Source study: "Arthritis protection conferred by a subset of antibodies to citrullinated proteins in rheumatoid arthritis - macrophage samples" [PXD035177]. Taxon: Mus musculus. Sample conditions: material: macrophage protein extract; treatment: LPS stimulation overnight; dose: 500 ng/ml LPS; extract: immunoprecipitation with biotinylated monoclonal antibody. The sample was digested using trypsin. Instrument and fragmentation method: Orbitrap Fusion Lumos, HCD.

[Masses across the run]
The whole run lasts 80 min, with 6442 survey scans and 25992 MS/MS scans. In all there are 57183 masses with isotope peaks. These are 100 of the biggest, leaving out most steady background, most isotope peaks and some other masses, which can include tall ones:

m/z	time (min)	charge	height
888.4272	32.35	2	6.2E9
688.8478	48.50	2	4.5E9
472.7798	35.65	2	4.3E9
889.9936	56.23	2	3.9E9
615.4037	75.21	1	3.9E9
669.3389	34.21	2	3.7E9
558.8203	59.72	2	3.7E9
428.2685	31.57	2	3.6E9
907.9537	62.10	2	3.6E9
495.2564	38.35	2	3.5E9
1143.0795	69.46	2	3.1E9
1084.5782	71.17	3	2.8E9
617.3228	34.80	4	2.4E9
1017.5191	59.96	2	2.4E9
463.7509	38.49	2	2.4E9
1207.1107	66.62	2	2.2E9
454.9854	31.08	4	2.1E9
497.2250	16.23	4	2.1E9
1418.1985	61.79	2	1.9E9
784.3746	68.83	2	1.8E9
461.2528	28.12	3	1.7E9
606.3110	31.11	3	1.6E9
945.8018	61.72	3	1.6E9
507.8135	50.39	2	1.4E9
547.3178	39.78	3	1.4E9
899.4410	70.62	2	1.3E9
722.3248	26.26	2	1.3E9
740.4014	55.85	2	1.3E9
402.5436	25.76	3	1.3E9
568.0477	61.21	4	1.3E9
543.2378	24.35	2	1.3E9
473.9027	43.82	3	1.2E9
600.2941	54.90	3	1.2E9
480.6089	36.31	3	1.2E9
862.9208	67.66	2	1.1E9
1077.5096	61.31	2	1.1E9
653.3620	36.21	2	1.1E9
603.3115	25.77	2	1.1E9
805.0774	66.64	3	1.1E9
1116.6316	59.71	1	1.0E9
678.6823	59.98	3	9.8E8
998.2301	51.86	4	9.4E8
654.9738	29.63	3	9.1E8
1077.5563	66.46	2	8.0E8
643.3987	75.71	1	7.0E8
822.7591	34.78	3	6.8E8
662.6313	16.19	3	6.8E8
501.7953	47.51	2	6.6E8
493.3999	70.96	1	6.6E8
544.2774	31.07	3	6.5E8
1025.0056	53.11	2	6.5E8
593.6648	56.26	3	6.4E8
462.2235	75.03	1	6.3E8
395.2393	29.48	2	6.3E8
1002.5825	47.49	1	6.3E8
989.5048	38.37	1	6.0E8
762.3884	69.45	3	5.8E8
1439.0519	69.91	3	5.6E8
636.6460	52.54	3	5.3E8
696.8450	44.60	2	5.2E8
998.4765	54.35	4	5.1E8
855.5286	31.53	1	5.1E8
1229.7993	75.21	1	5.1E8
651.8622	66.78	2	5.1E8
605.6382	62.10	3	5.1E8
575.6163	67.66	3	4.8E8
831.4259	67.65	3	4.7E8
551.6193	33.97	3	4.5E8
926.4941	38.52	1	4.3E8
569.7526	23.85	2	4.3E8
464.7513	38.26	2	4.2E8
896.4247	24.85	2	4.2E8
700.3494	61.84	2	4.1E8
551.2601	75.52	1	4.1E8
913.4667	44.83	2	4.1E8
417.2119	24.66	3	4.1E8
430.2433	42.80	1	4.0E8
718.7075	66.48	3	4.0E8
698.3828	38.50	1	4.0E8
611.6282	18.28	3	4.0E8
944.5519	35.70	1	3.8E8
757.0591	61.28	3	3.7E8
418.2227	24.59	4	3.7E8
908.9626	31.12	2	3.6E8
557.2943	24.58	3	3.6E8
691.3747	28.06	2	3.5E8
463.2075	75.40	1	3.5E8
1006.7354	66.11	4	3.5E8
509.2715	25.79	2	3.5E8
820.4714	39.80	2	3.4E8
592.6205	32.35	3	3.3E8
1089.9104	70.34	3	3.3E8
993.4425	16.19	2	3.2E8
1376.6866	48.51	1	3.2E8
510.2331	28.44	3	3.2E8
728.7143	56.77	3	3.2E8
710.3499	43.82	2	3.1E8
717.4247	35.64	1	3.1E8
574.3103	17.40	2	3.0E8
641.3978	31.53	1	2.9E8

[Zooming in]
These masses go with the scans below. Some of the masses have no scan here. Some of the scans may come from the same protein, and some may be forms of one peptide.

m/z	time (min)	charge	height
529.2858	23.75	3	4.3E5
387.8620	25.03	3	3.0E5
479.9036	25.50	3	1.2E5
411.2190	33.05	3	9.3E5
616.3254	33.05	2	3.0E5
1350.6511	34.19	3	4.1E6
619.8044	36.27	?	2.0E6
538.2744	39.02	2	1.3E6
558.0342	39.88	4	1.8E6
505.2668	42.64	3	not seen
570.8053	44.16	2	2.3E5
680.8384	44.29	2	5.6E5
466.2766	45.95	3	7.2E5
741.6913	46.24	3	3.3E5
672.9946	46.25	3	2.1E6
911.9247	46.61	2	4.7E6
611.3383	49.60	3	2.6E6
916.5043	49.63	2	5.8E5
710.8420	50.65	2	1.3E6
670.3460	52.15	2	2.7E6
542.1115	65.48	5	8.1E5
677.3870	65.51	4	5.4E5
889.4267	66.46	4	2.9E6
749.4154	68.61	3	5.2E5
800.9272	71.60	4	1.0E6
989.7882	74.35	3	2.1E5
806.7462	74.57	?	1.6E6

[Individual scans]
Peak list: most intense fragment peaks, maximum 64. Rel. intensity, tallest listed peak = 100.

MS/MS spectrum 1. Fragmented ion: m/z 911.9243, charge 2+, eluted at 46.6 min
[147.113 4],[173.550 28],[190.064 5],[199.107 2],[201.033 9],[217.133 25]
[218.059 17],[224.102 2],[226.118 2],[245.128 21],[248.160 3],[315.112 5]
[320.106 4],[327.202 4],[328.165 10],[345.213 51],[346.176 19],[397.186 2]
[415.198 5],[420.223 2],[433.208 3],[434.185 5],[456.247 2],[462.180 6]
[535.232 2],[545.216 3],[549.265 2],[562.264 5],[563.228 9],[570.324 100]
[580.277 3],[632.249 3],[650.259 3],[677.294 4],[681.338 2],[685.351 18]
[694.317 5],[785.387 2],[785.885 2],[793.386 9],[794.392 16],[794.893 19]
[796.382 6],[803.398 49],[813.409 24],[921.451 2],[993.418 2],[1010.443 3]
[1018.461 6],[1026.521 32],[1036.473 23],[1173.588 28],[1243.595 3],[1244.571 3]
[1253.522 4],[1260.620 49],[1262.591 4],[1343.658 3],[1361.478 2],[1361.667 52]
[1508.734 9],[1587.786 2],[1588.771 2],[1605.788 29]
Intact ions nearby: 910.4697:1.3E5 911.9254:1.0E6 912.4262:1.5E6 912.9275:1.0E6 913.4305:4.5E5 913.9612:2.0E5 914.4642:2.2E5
Best hit: GC[+57.0215]PFTSFNVQDPQPTK (99%)
Ion assignments: y1 at 147.113; y2 at 248.160; y3 at 345.213; y5 at 570.324; y6 at 685.351; y7 at 813.409; y9 at 1026.521; y10 at 1173.588; y11 at 1260.620; y12 at 1361.667; y12²⁺ at 681.338; y13 at 1508.734; y14 at 1605.788; y14²⁺ at 803.398; b2 at 218.059; b3 at 315.112; b4 at 462.180; b5 at 563.228; b6 at 650.259; b9 at 1010.443; b11 at 1253.522; y3-H2O at 327.202; y4-NH3 at 456.247; y7-NH3 at 796.382; y11-NH3 at 1243.595; y12-H2O at 1343.658; y14-H2O at 1587.786; y14-NH3 at 1588.771; y14-H2O²⁺ at 794.392; b5-H2O at 545.216; b6-H2O at 632.249; b9-NH3 at 993.418; a2 at 190.064; a4 at 434.185; a5 at 535.232; int(PT) at 199.107; int(PF-CO) at 217.133; int(PQ) at 226.118; int(PF) at 245.128; int(PFT-H2O) at 328.165; int(PFT) at 346.176; int(PFTS) at 433.208; int(PFTSF) at 580.277; int(PFTSFN) at 694.317; y14-H2O²⁺ isotope at 794.893

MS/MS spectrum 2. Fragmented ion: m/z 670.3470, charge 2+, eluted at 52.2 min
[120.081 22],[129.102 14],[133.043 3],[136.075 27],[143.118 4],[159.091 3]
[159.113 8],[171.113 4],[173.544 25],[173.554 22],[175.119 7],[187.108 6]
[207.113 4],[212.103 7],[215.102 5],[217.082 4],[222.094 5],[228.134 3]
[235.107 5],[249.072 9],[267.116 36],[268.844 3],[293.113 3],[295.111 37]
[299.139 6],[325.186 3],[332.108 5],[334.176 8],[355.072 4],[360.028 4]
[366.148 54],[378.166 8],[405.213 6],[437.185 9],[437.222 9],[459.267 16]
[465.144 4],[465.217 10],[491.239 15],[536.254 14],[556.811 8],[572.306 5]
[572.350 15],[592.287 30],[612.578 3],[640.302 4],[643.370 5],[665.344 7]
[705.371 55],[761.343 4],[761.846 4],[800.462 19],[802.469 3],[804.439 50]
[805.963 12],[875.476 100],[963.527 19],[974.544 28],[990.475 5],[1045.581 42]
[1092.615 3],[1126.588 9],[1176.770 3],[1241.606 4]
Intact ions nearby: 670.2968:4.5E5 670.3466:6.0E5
Best hit: MYAVAVITGQMR (99%)
Ion assignments: y1 at 175.119; y4 at 491.239; y5 at 592.287; y6 at 705.371; y7 at 804.439; y8 at 875.476; y9 at 974.544; y10 at 1045.581; b2 at 295.111; b3 at 366.148; b4 at 465.217; b5 at 536.254; a2 at 267.116; a4 at 437.222; int(AV-CO) at 143.118; int(AV) at 171.113; int(YA-CO) at 207.113; int(YA) at 235.107; int(YAV) at 334.176; int(YAVA) at 405.213; imm(Y) at 136.075

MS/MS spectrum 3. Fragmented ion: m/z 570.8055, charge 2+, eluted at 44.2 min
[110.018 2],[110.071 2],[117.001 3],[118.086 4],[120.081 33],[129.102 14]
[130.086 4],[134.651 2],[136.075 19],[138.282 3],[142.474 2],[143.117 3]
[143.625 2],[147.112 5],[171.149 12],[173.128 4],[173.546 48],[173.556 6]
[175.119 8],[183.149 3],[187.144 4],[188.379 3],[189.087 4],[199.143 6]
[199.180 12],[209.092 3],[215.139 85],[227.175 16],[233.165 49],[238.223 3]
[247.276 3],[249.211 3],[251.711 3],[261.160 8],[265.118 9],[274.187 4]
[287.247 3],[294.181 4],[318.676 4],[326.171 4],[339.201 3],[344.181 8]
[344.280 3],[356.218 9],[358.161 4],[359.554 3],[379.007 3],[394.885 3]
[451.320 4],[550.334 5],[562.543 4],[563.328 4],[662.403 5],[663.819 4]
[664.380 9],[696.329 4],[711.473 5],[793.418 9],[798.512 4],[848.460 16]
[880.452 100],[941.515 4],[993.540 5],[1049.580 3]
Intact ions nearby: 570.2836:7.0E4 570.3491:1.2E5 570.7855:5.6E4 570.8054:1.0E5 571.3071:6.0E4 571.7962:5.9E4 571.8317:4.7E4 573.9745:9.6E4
Best hit: FISENYLVR (99%)
Ion assignments: y1 at 175.119; y2 at 274.187; y4 at 550.334; y5 at 664.380; y6 at 793.418; y7 at 880.452; y8 at 993.540; b2 at 261.160; a2 at 233.165; imm(F) at 120.081; imm(Y) at 136.075

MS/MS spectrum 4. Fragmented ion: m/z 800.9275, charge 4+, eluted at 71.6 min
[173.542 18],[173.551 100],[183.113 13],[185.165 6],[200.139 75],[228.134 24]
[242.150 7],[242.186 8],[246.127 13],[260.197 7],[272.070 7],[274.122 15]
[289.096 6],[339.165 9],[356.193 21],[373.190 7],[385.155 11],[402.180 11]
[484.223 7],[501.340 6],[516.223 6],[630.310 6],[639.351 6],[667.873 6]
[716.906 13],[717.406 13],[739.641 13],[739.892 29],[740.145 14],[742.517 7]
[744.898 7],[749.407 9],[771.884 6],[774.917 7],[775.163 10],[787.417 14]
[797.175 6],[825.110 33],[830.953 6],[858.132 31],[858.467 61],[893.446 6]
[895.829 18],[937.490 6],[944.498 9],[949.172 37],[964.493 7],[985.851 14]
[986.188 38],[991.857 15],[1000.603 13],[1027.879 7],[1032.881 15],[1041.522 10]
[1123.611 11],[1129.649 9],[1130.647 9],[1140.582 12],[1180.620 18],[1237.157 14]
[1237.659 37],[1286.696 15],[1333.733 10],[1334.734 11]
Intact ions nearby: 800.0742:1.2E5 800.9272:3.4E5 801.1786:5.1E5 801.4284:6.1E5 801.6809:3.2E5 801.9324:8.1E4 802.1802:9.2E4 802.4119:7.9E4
Best hit: NLQC[+57.0215]LVIDEADRILDVGFEEELKQIIK (99%)
Ion assignments: y2 at 260.197; y4 at 501.340; y6 at 742.517; y8 at 1000.603; y9 at 1129.649; y11 at 1333.733; y12²⁺ at 716.906; y20²⁺ at 1180.620; y20³⁺ at 787.417; y21²⁺ at 1237.157; y21³⁺ at 825.110; y22²⁺ at 1286.696; y22³⁺ at 858.132; y23³⁺ at 895.829; y24³⁺ at 949.172; y25³⁺ at 991.857; b2 at 228.134; b3 at 356.193; b4 at 516.223; y2-H2O at 242.186; y23-NH3²⁺ at 1334.734; b3-NH3 at 339.165; a2 at 200.139; int(LQ) at 242.150; int(C[+57.0215]L-CO) at 246.127; int(C[+57.0215]L) at 274.122; int(QC[+57.0215]) at 289.096; int(C[+57.0215]LV) at 373.190; int(LQC[+57.0215]) at 402.180; y12²⁺ isotope at 717.406; y22³⁺ isotope at 858.467; y9 isotope at 1130.647; y21²⁺ isotope at 1237.659

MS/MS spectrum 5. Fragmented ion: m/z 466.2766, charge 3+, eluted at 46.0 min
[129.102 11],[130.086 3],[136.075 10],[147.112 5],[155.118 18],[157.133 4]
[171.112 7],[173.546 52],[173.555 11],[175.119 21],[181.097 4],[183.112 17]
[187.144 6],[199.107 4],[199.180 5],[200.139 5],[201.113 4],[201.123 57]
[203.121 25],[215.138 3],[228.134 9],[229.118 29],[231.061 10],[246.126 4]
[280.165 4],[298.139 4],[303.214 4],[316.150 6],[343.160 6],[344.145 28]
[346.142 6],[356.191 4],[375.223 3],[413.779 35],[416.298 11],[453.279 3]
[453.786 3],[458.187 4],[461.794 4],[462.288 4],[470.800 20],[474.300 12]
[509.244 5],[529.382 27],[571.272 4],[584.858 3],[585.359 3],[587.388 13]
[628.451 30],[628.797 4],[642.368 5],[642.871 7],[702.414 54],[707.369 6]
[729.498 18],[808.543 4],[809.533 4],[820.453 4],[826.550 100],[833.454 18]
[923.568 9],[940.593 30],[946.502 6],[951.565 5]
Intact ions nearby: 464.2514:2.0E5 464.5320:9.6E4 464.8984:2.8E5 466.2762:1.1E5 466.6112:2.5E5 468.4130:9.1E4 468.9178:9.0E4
Best hit: LDDINPTVLIKR (99%)
Ion assignments: y1 at 175.119; y2 at 303.214; y3 at 416.298; y4 at 529.382; y5 at 628.451; y6 at 729.498; y7 at 826.550; y7²⁺ at 413.779; y8 at 940.593; y8²⁺ at 470.800; y10²⁺ at 584.858; y11²⁺ at 642.368; b2 at 229.118; b3 at 344.145; b5 at 571.272; y3-NH3²⁺ at 200.139; y7-H2O at 808.543; y8-NH3 at 923.568; y8-H2O²⁺ at 461.794; y8-NH3²⁺ at 462.288; a2 at 201.123; a3 at 316.150; int(PT-CO) at 171.112; int(PT-H2O) at 181.097; int(PT) at 199.107; int(IN) at 228.134; int(DD) at 231.061; int(DIN) at 343.160; int(DDIN) at 458.187; y10²⁺ isotope at 585.359; y11²⁺ isotope at 642.871

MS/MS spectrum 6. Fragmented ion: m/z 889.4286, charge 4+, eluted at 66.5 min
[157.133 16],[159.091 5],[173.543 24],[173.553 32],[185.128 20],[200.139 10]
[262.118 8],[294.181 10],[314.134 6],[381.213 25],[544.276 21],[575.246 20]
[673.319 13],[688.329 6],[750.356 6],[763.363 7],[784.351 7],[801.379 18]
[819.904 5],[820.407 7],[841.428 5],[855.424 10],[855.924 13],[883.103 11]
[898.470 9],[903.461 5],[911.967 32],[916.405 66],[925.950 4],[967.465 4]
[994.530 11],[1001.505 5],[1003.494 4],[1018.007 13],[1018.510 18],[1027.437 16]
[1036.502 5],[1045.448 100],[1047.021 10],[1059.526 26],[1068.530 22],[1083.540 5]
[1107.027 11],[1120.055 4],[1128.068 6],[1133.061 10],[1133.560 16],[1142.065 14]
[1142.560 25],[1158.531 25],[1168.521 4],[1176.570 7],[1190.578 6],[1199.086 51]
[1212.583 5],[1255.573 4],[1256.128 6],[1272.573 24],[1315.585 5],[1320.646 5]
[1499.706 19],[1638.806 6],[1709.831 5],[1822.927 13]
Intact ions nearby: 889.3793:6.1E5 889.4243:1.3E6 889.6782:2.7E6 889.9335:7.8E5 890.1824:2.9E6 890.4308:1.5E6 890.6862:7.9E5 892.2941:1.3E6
Best hit: IASEFNTLYHWHPLLPDTFNIEDQEYSFK (99%)
Ion assignments: y2 at 294.181; y3 at 381.213; y4 at 544.276; y5 at 673.319; y6 at 801.379; y7 at 916.405; y8 at 1045.448; y9 at 1158.531; y10 at 1272.573; b2 at 185.128; b7 at 763.363; b10 at 1176.570; b12 at 1499.706; b12²⁺ at 750.356; b14 at 1709.831; b14²⁺ at 855.424; b15 at 1822.927; b15²⁺ at 911.967; b17²⁺ at 1018.007; b18²⁺ at 1068.530; b19²⁺ at 1142.065; b20²⁺ at 1199.086; y6-NH3 at 784.351; y8-H2O at 1027.437; b15-NH3²⁺ at 903.461; b18-H2O²⁺ at 1059.526; b19-H2O²⁺ at 1133.061; b19-NH3²⁺ at 1133.560; b20-NH3²⁺ at 1190.578; a2 at 157.133; int(FN) at 262.118; int(PDT) at 314.134; int(PDTFN) at 575.246; int(PDTFNI) at 688.329; imm(W) at 159.091; b14²⁺ isotope at 855.924; b17²⁺ isotope at 1018.510; b19²⁺ isotope at 1142.560

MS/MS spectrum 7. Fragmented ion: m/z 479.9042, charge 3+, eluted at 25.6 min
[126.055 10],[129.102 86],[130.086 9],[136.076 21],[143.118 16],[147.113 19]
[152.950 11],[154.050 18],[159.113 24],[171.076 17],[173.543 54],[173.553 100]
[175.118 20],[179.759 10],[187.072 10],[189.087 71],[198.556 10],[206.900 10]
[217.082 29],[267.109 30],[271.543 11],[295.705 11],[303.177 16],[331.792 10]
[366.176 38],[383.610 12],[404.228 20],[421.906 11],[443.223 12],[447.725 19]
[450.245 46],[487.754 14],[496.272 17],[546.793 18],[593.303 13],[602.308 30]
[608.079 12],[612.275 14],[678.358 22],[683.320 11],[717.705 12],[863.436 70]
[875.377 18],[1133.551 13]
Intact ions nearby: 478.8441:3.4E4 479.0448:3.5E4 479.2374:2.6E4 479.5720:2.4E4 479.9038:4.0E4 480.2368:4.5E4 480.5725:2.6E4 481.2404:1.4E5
Best hit: SEETKGQDIFQR (99%)
Ion assignments: y1 at 175.118; y2 at 303.177; y3 at 450.245; y5 at 678.358; y7 at 863.436; y8²⁺ at 496.272; y9²⁺ at 546.793; b2 at 217.082; b8 at 875.377; y8-NH3²⁺ at 487.754; y10-H2O²⁺ at 602.308; a2 at 189.087

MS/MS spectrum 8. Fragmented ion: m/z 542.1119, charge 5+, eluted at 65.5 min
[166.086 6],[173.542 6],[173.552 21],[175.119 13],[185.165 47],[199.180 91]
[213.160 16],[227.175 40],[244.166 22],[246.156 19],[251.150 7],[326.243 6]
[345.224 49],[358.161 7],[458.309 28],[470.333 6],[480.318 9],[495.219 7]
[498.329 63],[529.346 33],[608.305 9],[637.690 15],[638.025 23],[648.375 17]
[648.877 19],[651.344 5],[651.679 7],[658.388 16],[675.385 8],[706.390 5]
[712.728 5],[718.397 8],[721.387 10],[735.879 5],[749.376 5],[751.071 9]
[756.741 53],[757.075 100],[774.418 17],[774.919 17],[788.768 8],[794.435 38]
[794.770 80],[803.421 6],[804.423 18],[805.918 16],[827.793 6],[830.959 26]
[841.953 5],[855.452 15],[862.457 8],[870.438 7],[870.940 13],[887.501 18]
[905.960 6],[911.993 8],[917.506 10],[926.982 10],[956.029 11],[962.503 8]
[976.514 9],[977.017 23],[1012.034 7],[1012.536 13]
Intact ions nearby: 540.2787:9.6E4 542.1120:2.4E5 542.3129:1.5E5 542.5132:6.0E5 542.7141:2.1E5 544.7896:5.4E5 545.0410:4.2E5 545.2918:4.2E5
Best hit: LIVLDEIHLLHDDRGPVLEALVAR (99%)
Ion assignments: y1 at 175.119; y2 at 246.156; y3 at 345.224; y4 at 458.309; y5 at 529.346; y6 at 658.388; y12²⁺ at 648.375; y14²⁺ at 774.418; y15²⁺ at 830.959; y16²⁺ at 887.501; y17²⁺ at 956.029; y17³⁺ at 637.690; y18³⁺ at 675.385; y19³⁺ at 718.397; y20³⁺ at 756.741; y21³⁺ at 794.435; b2 at 227.175; b3 at 326.243; a2 at 199.180; int(IV-CO) at 185.165; int(IV) at 213.160; int(IH) at 251.150; int(LDE) at 358.161; int(DEIH) at 495.219; y17³⁺ isotope at 638.025; y12²⁺ isotope at 648.877; y20³⁺ isotope at 757.075; y14²⁺ isotope at 774.919; y21³⁺ isotope at 794.770

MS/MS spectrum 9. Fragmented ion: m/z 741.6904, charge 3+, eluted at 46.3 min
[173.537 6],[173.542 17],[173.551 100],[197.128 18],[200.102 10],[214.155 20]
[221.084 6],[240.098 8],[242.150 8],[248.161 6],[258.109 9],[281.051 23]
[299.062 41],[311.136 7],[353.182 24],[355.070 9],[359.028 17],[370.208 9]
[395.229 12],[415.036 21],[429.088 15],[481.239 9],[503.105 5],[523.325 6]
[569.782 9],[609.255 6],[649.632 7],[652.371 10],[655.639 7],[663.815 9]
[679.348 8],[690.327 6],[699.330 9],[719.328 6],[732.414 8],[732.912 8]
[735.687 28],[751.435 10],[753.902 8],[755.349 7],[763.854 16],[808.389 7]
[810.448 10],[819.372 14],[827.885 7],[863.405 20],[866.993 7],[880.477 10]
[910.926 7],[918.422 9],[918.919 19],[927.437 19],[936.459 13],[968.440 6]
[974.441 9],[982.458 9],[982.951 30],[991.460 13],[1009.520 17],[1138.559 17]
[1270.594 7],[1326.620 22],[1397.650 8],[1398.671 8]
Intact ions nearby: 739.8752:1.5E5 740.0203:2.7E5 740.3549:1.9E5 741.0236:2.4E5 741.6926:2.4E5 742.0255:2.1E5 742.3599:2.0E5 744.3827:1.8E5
Best hit: QLQQAQEAGMEEEVEKFTK (99%)
Ion assignments: y2 at 248.161; y3 at 395.229; y4 at 523.325; y5 at 652.371; y6 at 751.435; y7 at 880.477; y8 at 1009.520; y9 at 1138.559; y9²⁺ at 569.782; y11 at 1326.620; y11²⁺ at 663.815; y12 at 1397.650; y12²⁺ at 699.330; y13²⁺ at 763.854; y14²⁺ at 827.885; y15²⁺ at 863.405; y16²⁺ at 927.437; y17²⁺ at 991.460; b2 at 242.150; b3 at 370.208; y12-H2O²⁺ at 690.327; y13-NH3²⁺ at 755.349; y14-NH3²⁺ at 819.372; y16-H2O²⁺ at 918.422; y16-NH3²⁺ at 918.919; y17-H2O²⁺ at 982.458; y17-NH3²⁺ at 982.951; b3-NH3 at 353.182; b4-NH3 at 481.239; b6-H2O at 679.348; b7-H2O at 808.389; b9-H2O at 936.459; a2 at 214.155; precursor-H2O³⁺ at 735.687; int(QA) at 200.102; int(QE-H2O) at 240.098; int(QE) at 258.109

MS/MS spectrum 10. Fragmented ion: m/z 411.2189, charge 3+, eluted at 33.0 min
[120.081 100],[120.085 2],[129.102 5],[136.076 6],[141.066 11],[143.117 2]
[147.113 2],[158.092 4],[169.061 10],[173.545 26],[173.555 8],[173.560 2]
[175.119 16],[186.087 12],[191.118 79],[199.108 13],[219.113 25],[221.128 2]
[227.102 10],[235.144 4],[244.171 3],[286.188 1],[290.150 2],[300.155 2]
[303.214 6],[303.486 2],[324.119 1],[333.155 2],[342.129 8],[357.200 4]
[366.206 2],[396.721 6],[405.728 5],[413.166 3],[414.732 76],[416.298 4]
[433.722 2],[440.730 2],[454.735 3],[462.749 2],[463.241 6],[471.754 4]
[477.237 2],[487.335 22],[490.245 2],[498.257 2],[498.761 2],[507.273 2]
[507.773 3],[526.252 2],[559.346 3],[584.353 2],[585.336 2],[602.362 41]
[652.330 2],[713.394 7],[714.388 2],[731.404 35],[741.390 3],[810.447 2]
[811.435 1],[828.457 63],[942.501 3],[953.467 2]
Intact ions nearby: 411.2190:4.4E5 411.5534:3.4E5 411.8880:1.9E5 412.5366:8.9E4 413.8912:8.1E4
Best hit: AFANPEDALKR (99%)
Ion assignments: y1 at 175.119; y2 at 303.214; y3 at 416.298; y4 at 487.335; y4²⁺ at 244.171; y5 at 602.362; y6 at 731.404; y6²⁺ at 366.206; y7 at 828.457; y7²⁺ at 414.732; y8 at 942.501; y8²⁺ at 471.754; y9²⁺ at 507.273; b2 at 219.113; b3 at 290.150; y1-NH3 at 158.092; y2-NH3 at 286.188; y5-H2O at 584.353; y5-NH3 at 585.336; y6-H2O at 713.394; y6-H2O²⁺ at 357.200; y7-H2O at 810.447; y7-NH3 at 811.435; y7-H2O²⁺ at 405.728; y8-H2O²⁺ at 462.749; y8-NH3²⁺ at 463.241; y9-NH3²⁺ at 498.761; a2 at 191.118; int(AN) at 186.087; int(PE-CO) at 199.108; int(PE) at 227.102; int(DAL) at 300.155; int(PED-H2O) at 324.119; int(FAN) at 333.155; int(PED) at 342.129; int(PEDA) at 413.166; int(PEDAL) at 526.252; imm(F) at 120.081

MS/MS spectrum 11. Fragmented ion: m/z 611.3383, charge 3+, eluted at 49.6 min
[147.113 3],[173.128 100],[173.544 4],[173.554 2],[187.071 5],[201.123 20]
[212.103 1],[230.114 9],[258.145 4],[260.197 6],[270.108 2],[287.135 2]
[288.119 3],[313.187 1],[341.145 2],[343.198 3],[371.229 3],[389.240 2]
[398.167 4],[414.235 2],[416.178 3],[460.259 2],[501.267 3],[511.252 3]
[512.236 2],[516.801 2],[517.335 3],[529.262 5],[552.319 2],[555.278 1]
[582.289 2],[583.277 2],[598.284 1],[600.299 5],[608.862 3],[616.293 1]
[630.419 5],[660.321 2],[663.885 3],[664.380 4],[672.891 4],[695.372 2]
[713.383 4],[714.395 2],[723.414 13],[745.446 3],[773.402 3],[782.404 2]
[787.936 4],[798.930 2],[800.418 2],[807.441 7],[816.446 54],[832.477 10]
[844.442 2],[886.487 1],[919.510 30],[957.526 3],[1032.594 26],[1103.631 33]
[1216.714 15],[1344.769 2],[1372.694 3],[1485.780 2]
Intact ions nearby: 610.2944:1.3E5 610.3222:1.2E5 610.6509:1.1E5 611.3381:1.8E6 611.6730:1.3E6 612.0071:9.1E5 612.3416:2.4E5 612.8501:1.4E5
Best hit: SLGETQLALSSDLKELK (99%)
Ion assignments: y1 at 147.113; y2 at 260.197; y3 at 389.240; y4 at 517.335; y5 at 630.419; y6 at 745.446; y7 at 832.477; y8 at 919.510; y8²⁺ at 460.259; y9 at 1032.594; y9²⁺ at 516.801; y10 at 1103.631; y10²⁺ at 552.319; y11 at 1216.714; y11²⁺ at 608.862; y12 at 1344.769; y12²⁺ at 672.891; y13²⁺ at 723.414; y14²⁺ at 787.936; y15²⁺ at 816.446; b2 at 201.123; b3 at 258.145; b6 at 616.293; b8 at 800.418; y3-H2O at 371.229; y12-H2O²⁺ at 663.885; y12-NH3²⁺ at 664.380; y15-H2O²⁺ at 807.441; b6-H2O at 598.284; b8-H2O at 782.404; b14-H2O²⁺ at 713.383; a2 at 173.128; int(GE) at 187.071; int(TQ-H2O) at 212.103; int(TQ) at 230.114; int(GET-H2O) at 270.108; int(GET) at 288.119; int(QLA) at 313.187; int(TQL) at 343.198; int(TQLA) at 414.235; int(GETQ) at 416.178

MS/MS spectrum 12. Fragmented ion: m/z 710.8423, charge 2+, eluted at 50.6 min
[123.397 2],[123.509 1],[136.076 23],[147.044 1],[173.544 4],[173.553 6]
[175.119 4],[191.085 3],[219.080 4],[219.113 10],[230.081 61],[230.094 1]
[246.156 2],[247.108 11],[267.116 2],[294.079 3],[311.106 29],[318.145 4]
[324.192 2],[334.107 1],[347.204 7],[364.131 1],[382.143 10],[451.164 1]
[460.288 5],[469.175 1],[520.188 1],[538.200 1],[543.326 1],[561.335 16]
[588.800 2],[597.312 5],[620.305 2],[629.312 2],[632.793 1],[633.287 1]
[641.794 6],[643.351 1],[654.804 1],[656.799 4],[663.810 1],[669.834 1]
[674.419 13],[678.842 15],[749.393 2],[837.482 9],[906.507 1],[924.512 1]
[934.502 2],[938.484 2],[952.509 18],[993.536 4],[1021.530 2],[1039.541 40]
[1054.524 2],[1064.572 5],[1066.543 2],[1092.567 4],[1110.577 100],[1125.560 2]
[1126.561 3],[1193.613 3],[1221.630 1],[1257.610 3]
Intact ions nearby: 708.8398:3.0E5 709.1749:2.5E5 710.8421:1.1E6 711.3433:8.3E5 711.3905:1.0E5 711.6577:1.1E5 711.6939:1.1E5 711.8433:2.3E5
Best hit: FM[+15.9949]SSIDVSTYVR (70%); or FM[+15.9949]SISDVSTYVR (5%)
Two adjacent residues could be the other way round.
Ion assignments for the first candidate: y1 at 175.119; y8 at 952.509; y9 at 1039.541; b3 at 382.143; b4 at 469.175; y8-H2O at 934.502; y9-H2O at 1021.530; b3-CH4SO at 318.145; b3-H2O at 364.131; b4-H2O at 451.164; b6-CH4SO at 633.287; a2 at 267.116; precursor-CH4SO²⁺ at 678.842; imm(Y) at 136.076

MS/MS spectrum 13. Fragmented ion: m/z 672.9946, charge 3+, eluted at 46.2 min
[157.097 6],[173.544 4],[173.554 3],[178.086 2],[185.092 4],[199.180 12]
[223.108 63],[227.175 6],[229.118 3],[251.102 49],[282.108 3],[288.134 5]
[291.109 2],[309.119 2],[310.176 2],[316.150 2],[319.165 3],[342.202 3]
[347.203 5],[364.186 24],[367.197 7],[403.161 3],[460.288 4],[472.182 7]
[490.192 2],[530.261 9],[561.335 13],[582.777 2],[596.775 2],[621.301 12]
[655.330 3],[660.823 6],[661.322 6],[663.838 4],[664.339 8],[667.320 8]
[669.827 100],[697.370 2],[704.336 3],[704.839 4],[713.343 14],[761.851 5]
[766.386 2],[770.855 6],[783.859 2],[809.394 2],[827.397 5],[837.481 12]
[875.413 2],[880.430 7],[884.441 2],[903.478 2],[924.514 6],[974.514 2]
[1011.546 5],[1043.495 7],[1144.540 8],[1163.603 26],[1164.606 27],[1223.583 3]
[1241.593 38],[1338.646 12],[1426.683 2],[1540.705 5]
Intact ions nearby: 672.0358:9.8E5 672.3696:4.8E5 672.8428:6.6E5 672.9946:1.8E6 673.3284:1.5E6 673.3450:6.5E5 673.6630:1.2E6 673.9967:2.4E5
Best hit: SYLIDSPPTYNVHYGYK (99%)
Ion assignments: y2 at 310.176; y3 at 367.197; y4 at 530.261; y5 at 667.320; y6 at 766.386; y7 at 880.430; y8 at 1043.495; y9 at 1144.540; y10 at 1241.593; y10²⁺ at 621.301; y11 at 1338.646; y11²⁺ at 669.827; y12²⁺ at 713.343; y13 at 1540.705; y13²⁺ at 770.855; y14²⁺ at 827.397; b2 at 251.102; b3 at 364.186; y10-H2O at 1223.583; y11-H2O²⁺ at 660.823; y12-H2O²⁺ at 704.336; y13-H2O²⁺ at 761.851; b6-H2O at 661.322; a2 at 223.108; int(SP-CO) at 157.097; int(SP) at 185.092; int(LI-CO) at 199.180; int(LI) at 227.175; int(ID) at 229.118; int(IDS) at 316.150; int(LID) at 342.202; y12-H2O²⁺ isotope at 704.839

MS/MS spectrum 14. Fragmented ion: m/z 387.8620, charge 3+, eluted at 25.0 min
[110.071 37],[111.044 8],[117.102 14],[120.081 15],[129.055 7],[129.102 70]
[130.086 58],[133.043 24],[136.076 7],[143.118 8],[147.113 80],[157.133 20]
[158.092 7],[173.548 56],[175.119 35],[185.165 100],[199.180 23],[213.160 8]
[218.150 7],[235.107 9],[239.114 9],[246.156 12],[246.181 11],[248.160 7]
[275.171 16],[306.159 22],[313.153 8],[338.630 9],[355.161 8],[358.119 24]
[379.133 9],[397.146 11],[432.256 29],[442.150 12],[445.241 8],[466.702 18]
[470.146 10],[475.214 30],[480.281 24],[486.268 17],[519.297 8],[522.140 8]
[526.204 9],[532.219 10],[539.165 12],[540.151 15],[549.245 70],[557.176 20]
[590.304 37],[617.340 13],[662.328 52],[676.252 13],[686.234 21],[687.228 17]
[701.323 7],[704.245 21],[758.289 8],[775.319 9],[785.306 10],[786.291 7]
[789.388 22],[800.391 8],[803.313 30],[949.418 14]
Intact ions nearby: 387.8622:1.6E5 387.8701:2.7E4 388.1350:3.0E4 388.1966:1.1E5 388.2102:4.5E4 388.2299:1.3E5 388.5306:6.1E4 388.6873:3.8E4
Best hit: LVC[+57.0215]GDHSFVK (99%)
Ion assignments: y1 at 147.113; y2 at 246.181; y4 at 480.281; y5 at 617.340; y7 at 789.388; y8 at 949.418; y8²⁺ at 475.214; b2 at 213.160; y1-H2O at 129.102; y1-NH3 at 130.086; y8-NH3²⁺ at 466.702; a2 at 185.165; int(GDHS) at 397.146; int(C[+57.0215]GDH) at 470.146; imm(H) at 110.071; imm(F) at 120.081; imm(C(cam)) at 133.043

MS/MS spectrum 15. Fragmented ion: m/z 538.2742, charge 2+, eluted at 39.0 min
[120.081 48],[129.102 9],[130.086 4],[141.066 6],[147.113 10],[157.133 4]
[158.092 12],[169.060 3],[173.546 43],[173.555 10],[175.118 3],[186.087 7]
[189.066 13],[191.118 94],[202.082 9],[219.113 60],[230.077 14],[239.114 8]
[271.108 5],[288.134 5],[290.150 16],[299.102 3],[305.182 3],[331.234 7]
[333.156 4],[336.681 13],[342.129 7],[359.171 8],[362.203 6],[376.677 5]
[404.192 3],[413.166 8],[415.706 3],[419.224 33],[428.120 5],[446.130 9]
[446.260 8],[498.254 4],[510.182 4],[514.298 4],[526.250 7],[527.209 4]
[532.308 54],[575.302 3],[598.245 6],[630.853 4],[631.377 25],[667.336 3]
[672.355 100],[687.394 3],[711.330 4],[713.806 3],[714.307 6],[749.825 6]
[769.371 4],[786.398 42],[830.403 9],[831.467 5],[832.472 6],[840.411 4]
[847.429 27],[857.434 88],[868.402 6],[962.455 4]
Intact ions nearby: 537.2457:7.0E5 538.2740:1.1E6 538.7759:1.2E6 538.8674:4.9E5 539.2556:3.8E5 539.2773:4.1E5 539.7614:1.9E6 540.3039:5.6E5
Against scan 10, the neutral mass is about 156.10 Da lighter. Shared peaks include scan 10's b2 and b3. Moved by the same mass: scan 10's y2 to 147.113 (y1 here), y4 to 331.234 (y3 here), y5 to 446.260 (y4 here), y6 to 575.302 (y5 here), y7 to 672.355 (y6 here).
Best hit: AFANPEDALK (99%)
Ion assignments: y1 at 147.113; y3 at 331.234; y4 at 446.260; y5 at 575.302; y6 at 672.355; y6²⁺ at 336.681; y7 at 786.398; y8 at 857.434; b2 at 219.113; b3 at 290.150; b4 at 404.192; y1-H2O at 129.102; y1-NH3 at 130.086; y7-NH3 at 769.371; y8-NH3 at 840.411; a2 at 191.118; int(AN-CO) at 158.092; int(AN) at 186.087; int(FAN) at 333.156; int(PED) at 342.129; int(PEDA) at 413.166; int(PEDAL) at 526.250; imm(F) at 120.081

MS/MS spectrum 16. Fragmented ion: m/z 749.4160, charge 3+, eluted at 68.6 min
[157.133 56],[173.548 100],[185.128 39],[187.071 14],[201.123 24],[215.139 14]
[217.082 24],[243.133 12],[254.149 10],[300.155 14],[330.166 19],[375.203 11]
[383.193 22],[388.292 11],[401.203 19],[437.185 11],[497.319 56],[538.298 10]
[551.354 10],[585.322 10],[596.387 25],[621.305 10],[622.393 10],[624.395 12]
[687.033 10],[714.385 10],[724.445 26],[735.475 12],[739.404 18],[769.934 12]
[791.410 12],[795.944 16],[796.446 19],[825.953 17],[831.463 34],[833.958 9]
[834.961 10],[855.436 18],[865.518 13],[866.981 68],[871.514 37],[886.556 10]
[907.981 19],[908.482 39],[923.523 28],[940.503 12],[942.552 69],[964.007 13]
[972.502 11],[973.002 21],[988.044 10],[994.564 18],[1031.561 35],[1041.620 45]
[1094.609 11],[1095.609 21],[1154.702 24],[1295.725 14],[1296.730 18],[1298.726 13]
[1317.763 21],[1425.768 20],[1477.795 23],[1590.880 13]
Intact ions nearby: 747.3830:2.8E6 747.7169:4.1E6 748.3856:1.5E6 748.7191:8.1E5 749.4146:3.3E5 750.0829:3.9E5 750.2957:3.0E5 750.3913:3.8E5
Best hit: ALSELAALC[+57.0215]YLVAFQVPRPK (99%)
Ion assignments: y4 at 497.319; y5 at 596.387; y6 at 724.445; y7 at 871.514; y8 at 942.552; y9 at 1041.620; y10 at 1154.702; y11 at 1317.763; y12 at 1477.795; y12²⁺ at 739.404; y13 at 1590.880; y13²⁺ at 795.944; y14²⁺ at 831.463; y15²⁺ at 866.981; y16²⁺ at 923.523; y17²⁺ at 988.044; y18²⁺ at 1031.561; b2 at 185.128; b4 at 401.203; b6 at 585.322; b3-H2O at 254.149; b4-H2O at 383.193; a2 at 157.133; int(LS) at 201.123; int(EL-CO) at 215.139; int(SE) at 217.082; int(EL) at 243.133; int(LSE) at 330.166; int(FQV) at 375.203; int(LC[+57.0215]Y) at 437.185; y13²⁺ isotope at 796.446

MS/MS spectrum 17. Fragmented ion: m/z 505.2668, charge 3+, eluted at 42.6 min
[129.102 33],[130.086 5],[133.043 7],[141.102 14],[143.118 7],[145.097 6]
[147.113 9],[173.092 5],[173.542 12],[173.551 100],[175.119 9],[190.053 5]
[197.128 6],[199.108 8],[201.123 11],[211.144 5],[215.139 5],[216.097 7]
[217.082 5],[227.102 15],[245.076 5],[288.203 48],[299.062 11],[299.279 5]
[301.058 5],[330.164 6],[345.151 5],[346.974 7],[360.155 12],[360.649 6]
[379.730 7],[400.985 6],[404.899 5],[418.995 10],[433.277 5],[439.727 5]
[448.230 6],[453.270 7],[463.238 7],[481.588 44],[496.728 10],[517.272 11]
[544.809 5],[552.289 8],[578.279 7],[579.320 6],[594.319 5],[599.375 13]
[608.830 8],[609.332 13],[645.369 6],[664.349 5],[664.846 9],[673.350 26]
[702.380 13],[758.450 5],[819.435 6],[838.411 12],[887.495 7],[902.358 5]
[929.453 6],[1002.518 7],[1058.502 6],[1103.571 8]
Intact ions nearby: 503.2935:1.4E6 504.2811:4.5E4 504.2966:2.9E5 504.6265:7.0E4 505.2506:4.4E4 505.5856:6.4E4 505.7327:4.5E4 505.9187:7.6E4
Best hit: APELTDELKNDLR (99%)
Ion assignments: y1 at 175.119; y2 at 288.203; y4 at 517.272; y5 at 645.369; y6 at 758.450; y6²⁺ at 379.730; y7 at 887.495; y8 at 1002.518; y9 at 1103.571; y9²⁺ at 552.289; y10²⁺ at 608.830; y11²⁺ at 673.350; y12³⁺ at 481.588; y11-H2O²⁺ at 664.349; y11-NH3²⁺ at 664.846; a2 at 141.102; int(LTD) at 330.164

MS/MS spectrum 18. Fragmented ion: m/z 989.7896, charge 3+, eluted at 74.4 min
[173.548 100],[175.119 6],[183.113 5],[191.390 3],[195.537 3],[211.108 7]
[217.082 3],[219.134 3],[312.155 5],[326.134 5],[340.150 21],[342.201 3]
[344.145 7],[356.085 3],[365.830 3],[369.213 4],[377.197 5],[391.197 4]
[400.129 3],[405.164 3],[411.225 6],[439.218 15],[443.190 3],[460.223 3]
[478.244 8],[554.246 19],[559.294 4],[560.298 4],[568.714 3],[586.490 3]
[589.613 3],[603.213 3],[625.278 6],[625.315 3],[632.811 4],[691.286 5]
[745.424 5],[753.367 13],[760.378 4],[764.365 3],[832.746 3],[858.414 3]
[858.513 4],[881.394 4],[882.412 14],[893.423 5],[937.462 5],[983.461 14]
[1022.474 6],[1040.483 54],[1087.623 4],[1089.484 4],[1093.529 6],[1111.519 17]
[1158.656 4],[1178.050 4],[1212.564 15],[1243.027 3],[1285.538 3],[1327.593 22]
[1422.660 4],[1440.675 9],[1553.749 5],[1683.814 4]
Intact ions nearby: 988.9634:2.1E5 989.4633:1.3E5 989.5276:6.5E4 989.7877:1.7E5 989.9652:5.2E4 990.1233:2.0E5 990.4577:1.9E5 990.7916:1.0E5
Best hit: [-17.0265]-QVEVDAQQC[+57.0215]MLEILDTAGTEQFTAMR (99%)
Ion assignments: y1 at 175.119; y3 at 377.197; y4 at 478.244; y5 at 625.315; y6 at 753.367; y7 at 882.412; y8 at 983.461; y9 at 1040.483; y10 at 1111.519; y11 at 1212.564; y12 at 1327.593; y13 at 1440.675; y14 at 1553.749; b2 at 211.108; b3 at 340.150; b4 at 439.218; b5 at 554.246; b6 at 625.278; b8 at 881.394; y9-H2O at 1022.474; y13-H2O at 1422.660; a2 at 183.113; a3 at 312.155; a4 at 411.225; int(DT) at 217.082; int(EVD-H2O) at 326.134; int(ILD) at 342.201; int(EVD) at 344.145; int(C[+57.0215]ML) at 405.164; int(DAQQ) at 443.190

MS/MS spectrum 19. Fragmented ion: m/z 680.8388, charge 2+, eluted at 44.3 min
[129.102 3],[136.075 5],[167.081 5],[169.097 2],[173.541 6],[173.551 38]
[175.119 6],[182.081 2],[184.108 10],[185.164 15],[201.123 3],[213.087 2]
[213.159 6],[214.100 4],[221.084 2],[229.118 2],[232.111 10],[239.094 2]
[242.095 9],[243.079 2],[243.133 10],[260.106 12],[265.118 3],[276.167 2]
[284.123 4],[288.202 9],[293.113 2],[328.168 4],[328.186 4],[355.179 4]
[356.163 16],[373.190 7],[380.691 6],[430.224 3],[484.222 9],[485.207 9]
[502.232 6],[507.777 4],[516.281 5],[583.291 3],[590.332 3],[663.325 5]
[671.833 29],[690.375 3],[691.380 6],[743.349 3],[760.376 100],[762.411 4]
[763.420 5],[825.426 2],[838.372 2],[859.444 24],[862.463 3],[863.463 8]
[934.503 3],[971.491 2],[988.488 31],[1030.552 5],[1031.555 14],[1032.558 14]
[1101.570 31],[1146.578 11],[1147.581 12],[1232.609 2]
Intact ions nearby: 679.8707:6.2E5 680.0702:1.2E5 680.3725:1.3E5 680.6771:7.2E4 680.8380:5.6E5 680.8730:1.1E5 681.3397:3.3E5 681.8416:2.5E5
Best hit: QMIEVPNC[+57.0215]ITR (99%)
Ion assignments: y1 at 175.119; y2 at 276.167; y5 at 663.325; y6 at 760.376; y6²⁺ at 380.691; y7 at 859.444; y7²⁺ at 430.224; y8 at 988.488; y9 at 1101.570; y10 at 1232.609; b2 at 260.106; b3 at 373.190; b4 at 502.232; y6-NH3 at 743.349; b2-H2O at 242.095; b2-NH3 at 243.079; b3-H2O at 355.179; b3-NH3 at 356.163; b4-H2O at 484.222; b4-NH3 at 485.207; b5-H2O at 583.291; a2 at 232.111; precursor-H2O²⁺ at 671.833; int(EV-CO) at 201.123; int(EV) at 229.118; int(IE) at 243.133
Probable second peptide in the scan: VIDPATATSVDLR (2+), giving b2 at 213.159; y2 at 288.202; b3 at 328.186; y6 at 690.375; y8 at 862.463; y10 at 1030.552

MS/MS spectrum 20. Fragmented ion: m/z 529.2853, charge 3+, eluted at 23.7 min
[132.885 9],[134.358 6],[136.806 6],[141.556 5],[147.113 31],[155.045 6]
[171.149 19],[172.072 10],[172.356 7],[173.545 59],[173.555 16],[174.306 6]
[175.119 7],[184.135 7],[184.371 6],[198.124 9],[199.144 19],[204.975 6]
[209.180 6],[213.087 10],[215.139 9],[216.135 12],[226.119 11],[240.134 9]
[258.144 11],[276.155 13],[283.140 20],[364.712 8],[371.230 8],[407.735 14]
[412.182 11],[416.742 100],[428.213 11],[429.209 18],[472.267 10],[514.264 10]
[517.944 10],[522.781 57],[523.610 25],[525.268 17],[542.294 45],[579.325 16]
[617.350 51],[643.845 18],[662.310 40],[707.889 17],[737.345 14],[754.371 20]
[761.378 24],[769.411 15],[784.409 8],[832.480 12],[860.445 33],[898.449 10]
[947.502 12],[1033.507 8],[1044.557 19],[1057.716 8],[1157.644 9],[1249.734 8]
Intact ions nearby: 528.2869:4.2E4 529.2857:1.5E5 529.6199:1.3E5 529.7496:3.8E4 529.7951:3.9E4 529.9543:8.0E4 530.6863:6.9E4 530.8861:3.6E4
Best hit: GNKELPDSKEVLEK (99%)
Ion assignments: y1 at 147.113; y2 at 276.155; y5 at 617.350; y7 at 832.480; y7²⁺ at 416.742; y8 at 947.502; y9 at 1044.557; y9²⁺ at 522.781; y10 at 1157.644; y10²⁺ at 579.325; y11²⁺ at 643.845; y12²⁺ at 707.889; y12³⁺ at 472.267; b2 at 172.072; b4 at 429.209; b5 at 542.294; b7 at 754.371; y2-H2O at 258.144; y3-H2O at 371.230; y6-NH3²⁺ at 364.712; y7-H2O²⁺ at 407.735; y9-NH3²⁺ at 514.264; b2-NH3 at 155.045; b3-NH3 at 283.140; b4-NH3 at 412.182; b5-NH3 at 525.268; b7-NH3 at 737.345; precursor-NH3³⁺ at 523.610; int(SK-H2O) at 198.124; int(PD) at 213.087; int(SK) at 216.135; int(PDSK) at 428.213

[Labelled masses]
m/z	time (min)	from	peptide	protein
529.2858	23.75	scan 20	GNKELPDSKEVLEK	Ptgs2
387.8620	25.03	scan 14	LVC[+57.0215]GDHSFVK	Ifi205a (or a close relative)
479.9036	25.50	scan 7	SEETKGQDIFQR	Dnajc13
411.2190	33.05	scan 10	AFANPEDALKR	Ptges
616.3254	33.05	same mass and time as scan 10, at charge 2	AFANPEDALKR	Ptges
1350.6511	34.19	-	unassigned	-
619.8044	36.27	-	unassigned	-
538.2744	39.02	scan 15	AFANPEDALK	Ptges
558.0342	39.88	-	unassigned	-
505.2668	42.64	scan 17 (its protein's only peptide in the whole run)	APELTDELKNDLR	Dnttip2 (rests on one peptide)
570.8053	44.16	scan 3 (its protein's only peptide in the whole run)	FISENYLVR	Dock1 (rests on one peptide)
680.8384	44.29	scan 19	QMIEVPNC[+57.0215]ITR	Ifi205a (or a close relative)
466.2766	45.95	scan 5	LDDINPTVLIKR	Ptgs2
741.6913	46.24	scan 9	QLQQAQEAGMEEEVEKFTK	Fen1
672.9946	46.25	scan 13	SYLIDSPPTYNVHYGYK	Ptgs2
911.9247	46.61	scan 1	GC[+57.0215]PFTSFNVQDPQPTK	Ptgs2
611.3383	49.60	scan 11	SLGETQLALSSDLKELK	Ckap4
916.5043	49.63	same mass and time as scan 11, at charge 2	SLGETQLALSSDLKELK	Ckap4
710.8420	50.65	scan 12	FM[+15.9949]SSIDVSTYVR (uncertain)	-
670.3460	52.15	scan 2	MYAVAVITGQMR	Ptges
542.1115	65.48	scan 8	LIVLDEIHLLHDDRGPVLEALVAR	Snrnp200
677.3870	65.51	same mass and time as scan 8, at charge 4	LIVLDEIHLLHDDRGPVLEALVAR	Snrnp200
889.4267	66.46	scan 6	IASEFNTLYHWHPLLPDTFNIEDQEYSFK	Ptgs2
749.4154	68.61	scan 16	ALSELAALC[+57.0215]YLVAFQVPRPK	Ranbp2
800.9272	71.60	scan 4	NLQC[+57.0215]LVIDEADRILDVGFEEELKQIIK	Ddx18
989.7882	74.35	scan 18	[-17.0265]-QVEVDAQQC[+57.0215]MLEILDTAGTEQFTAMR	Rap1b
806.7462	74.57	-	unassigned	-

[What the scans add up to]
- Scans 1, 5, 6, 13 and 20: 5 peptides of Prostaglandin G/H synthase 2 (Ptgs2, Q05769). These scans cover residues 107-123, 153-166, 363-391, 560-575 and 588-599 of its 604 residues.
- Scans 2, 10 and 15: 3 peptides of Prostaglandin E synthase (Ptges, Q9JM51). These scans cover residues 28-39 and 44-54 of its 153 residues.
- Scans 14 and 19: 2 peptides of Interferon-activable protein 205-A (Ifi205a, Q8CGE8). These scans cover residues 289-299 and 381-390 of its 404 residues. Each could also come from a close relative.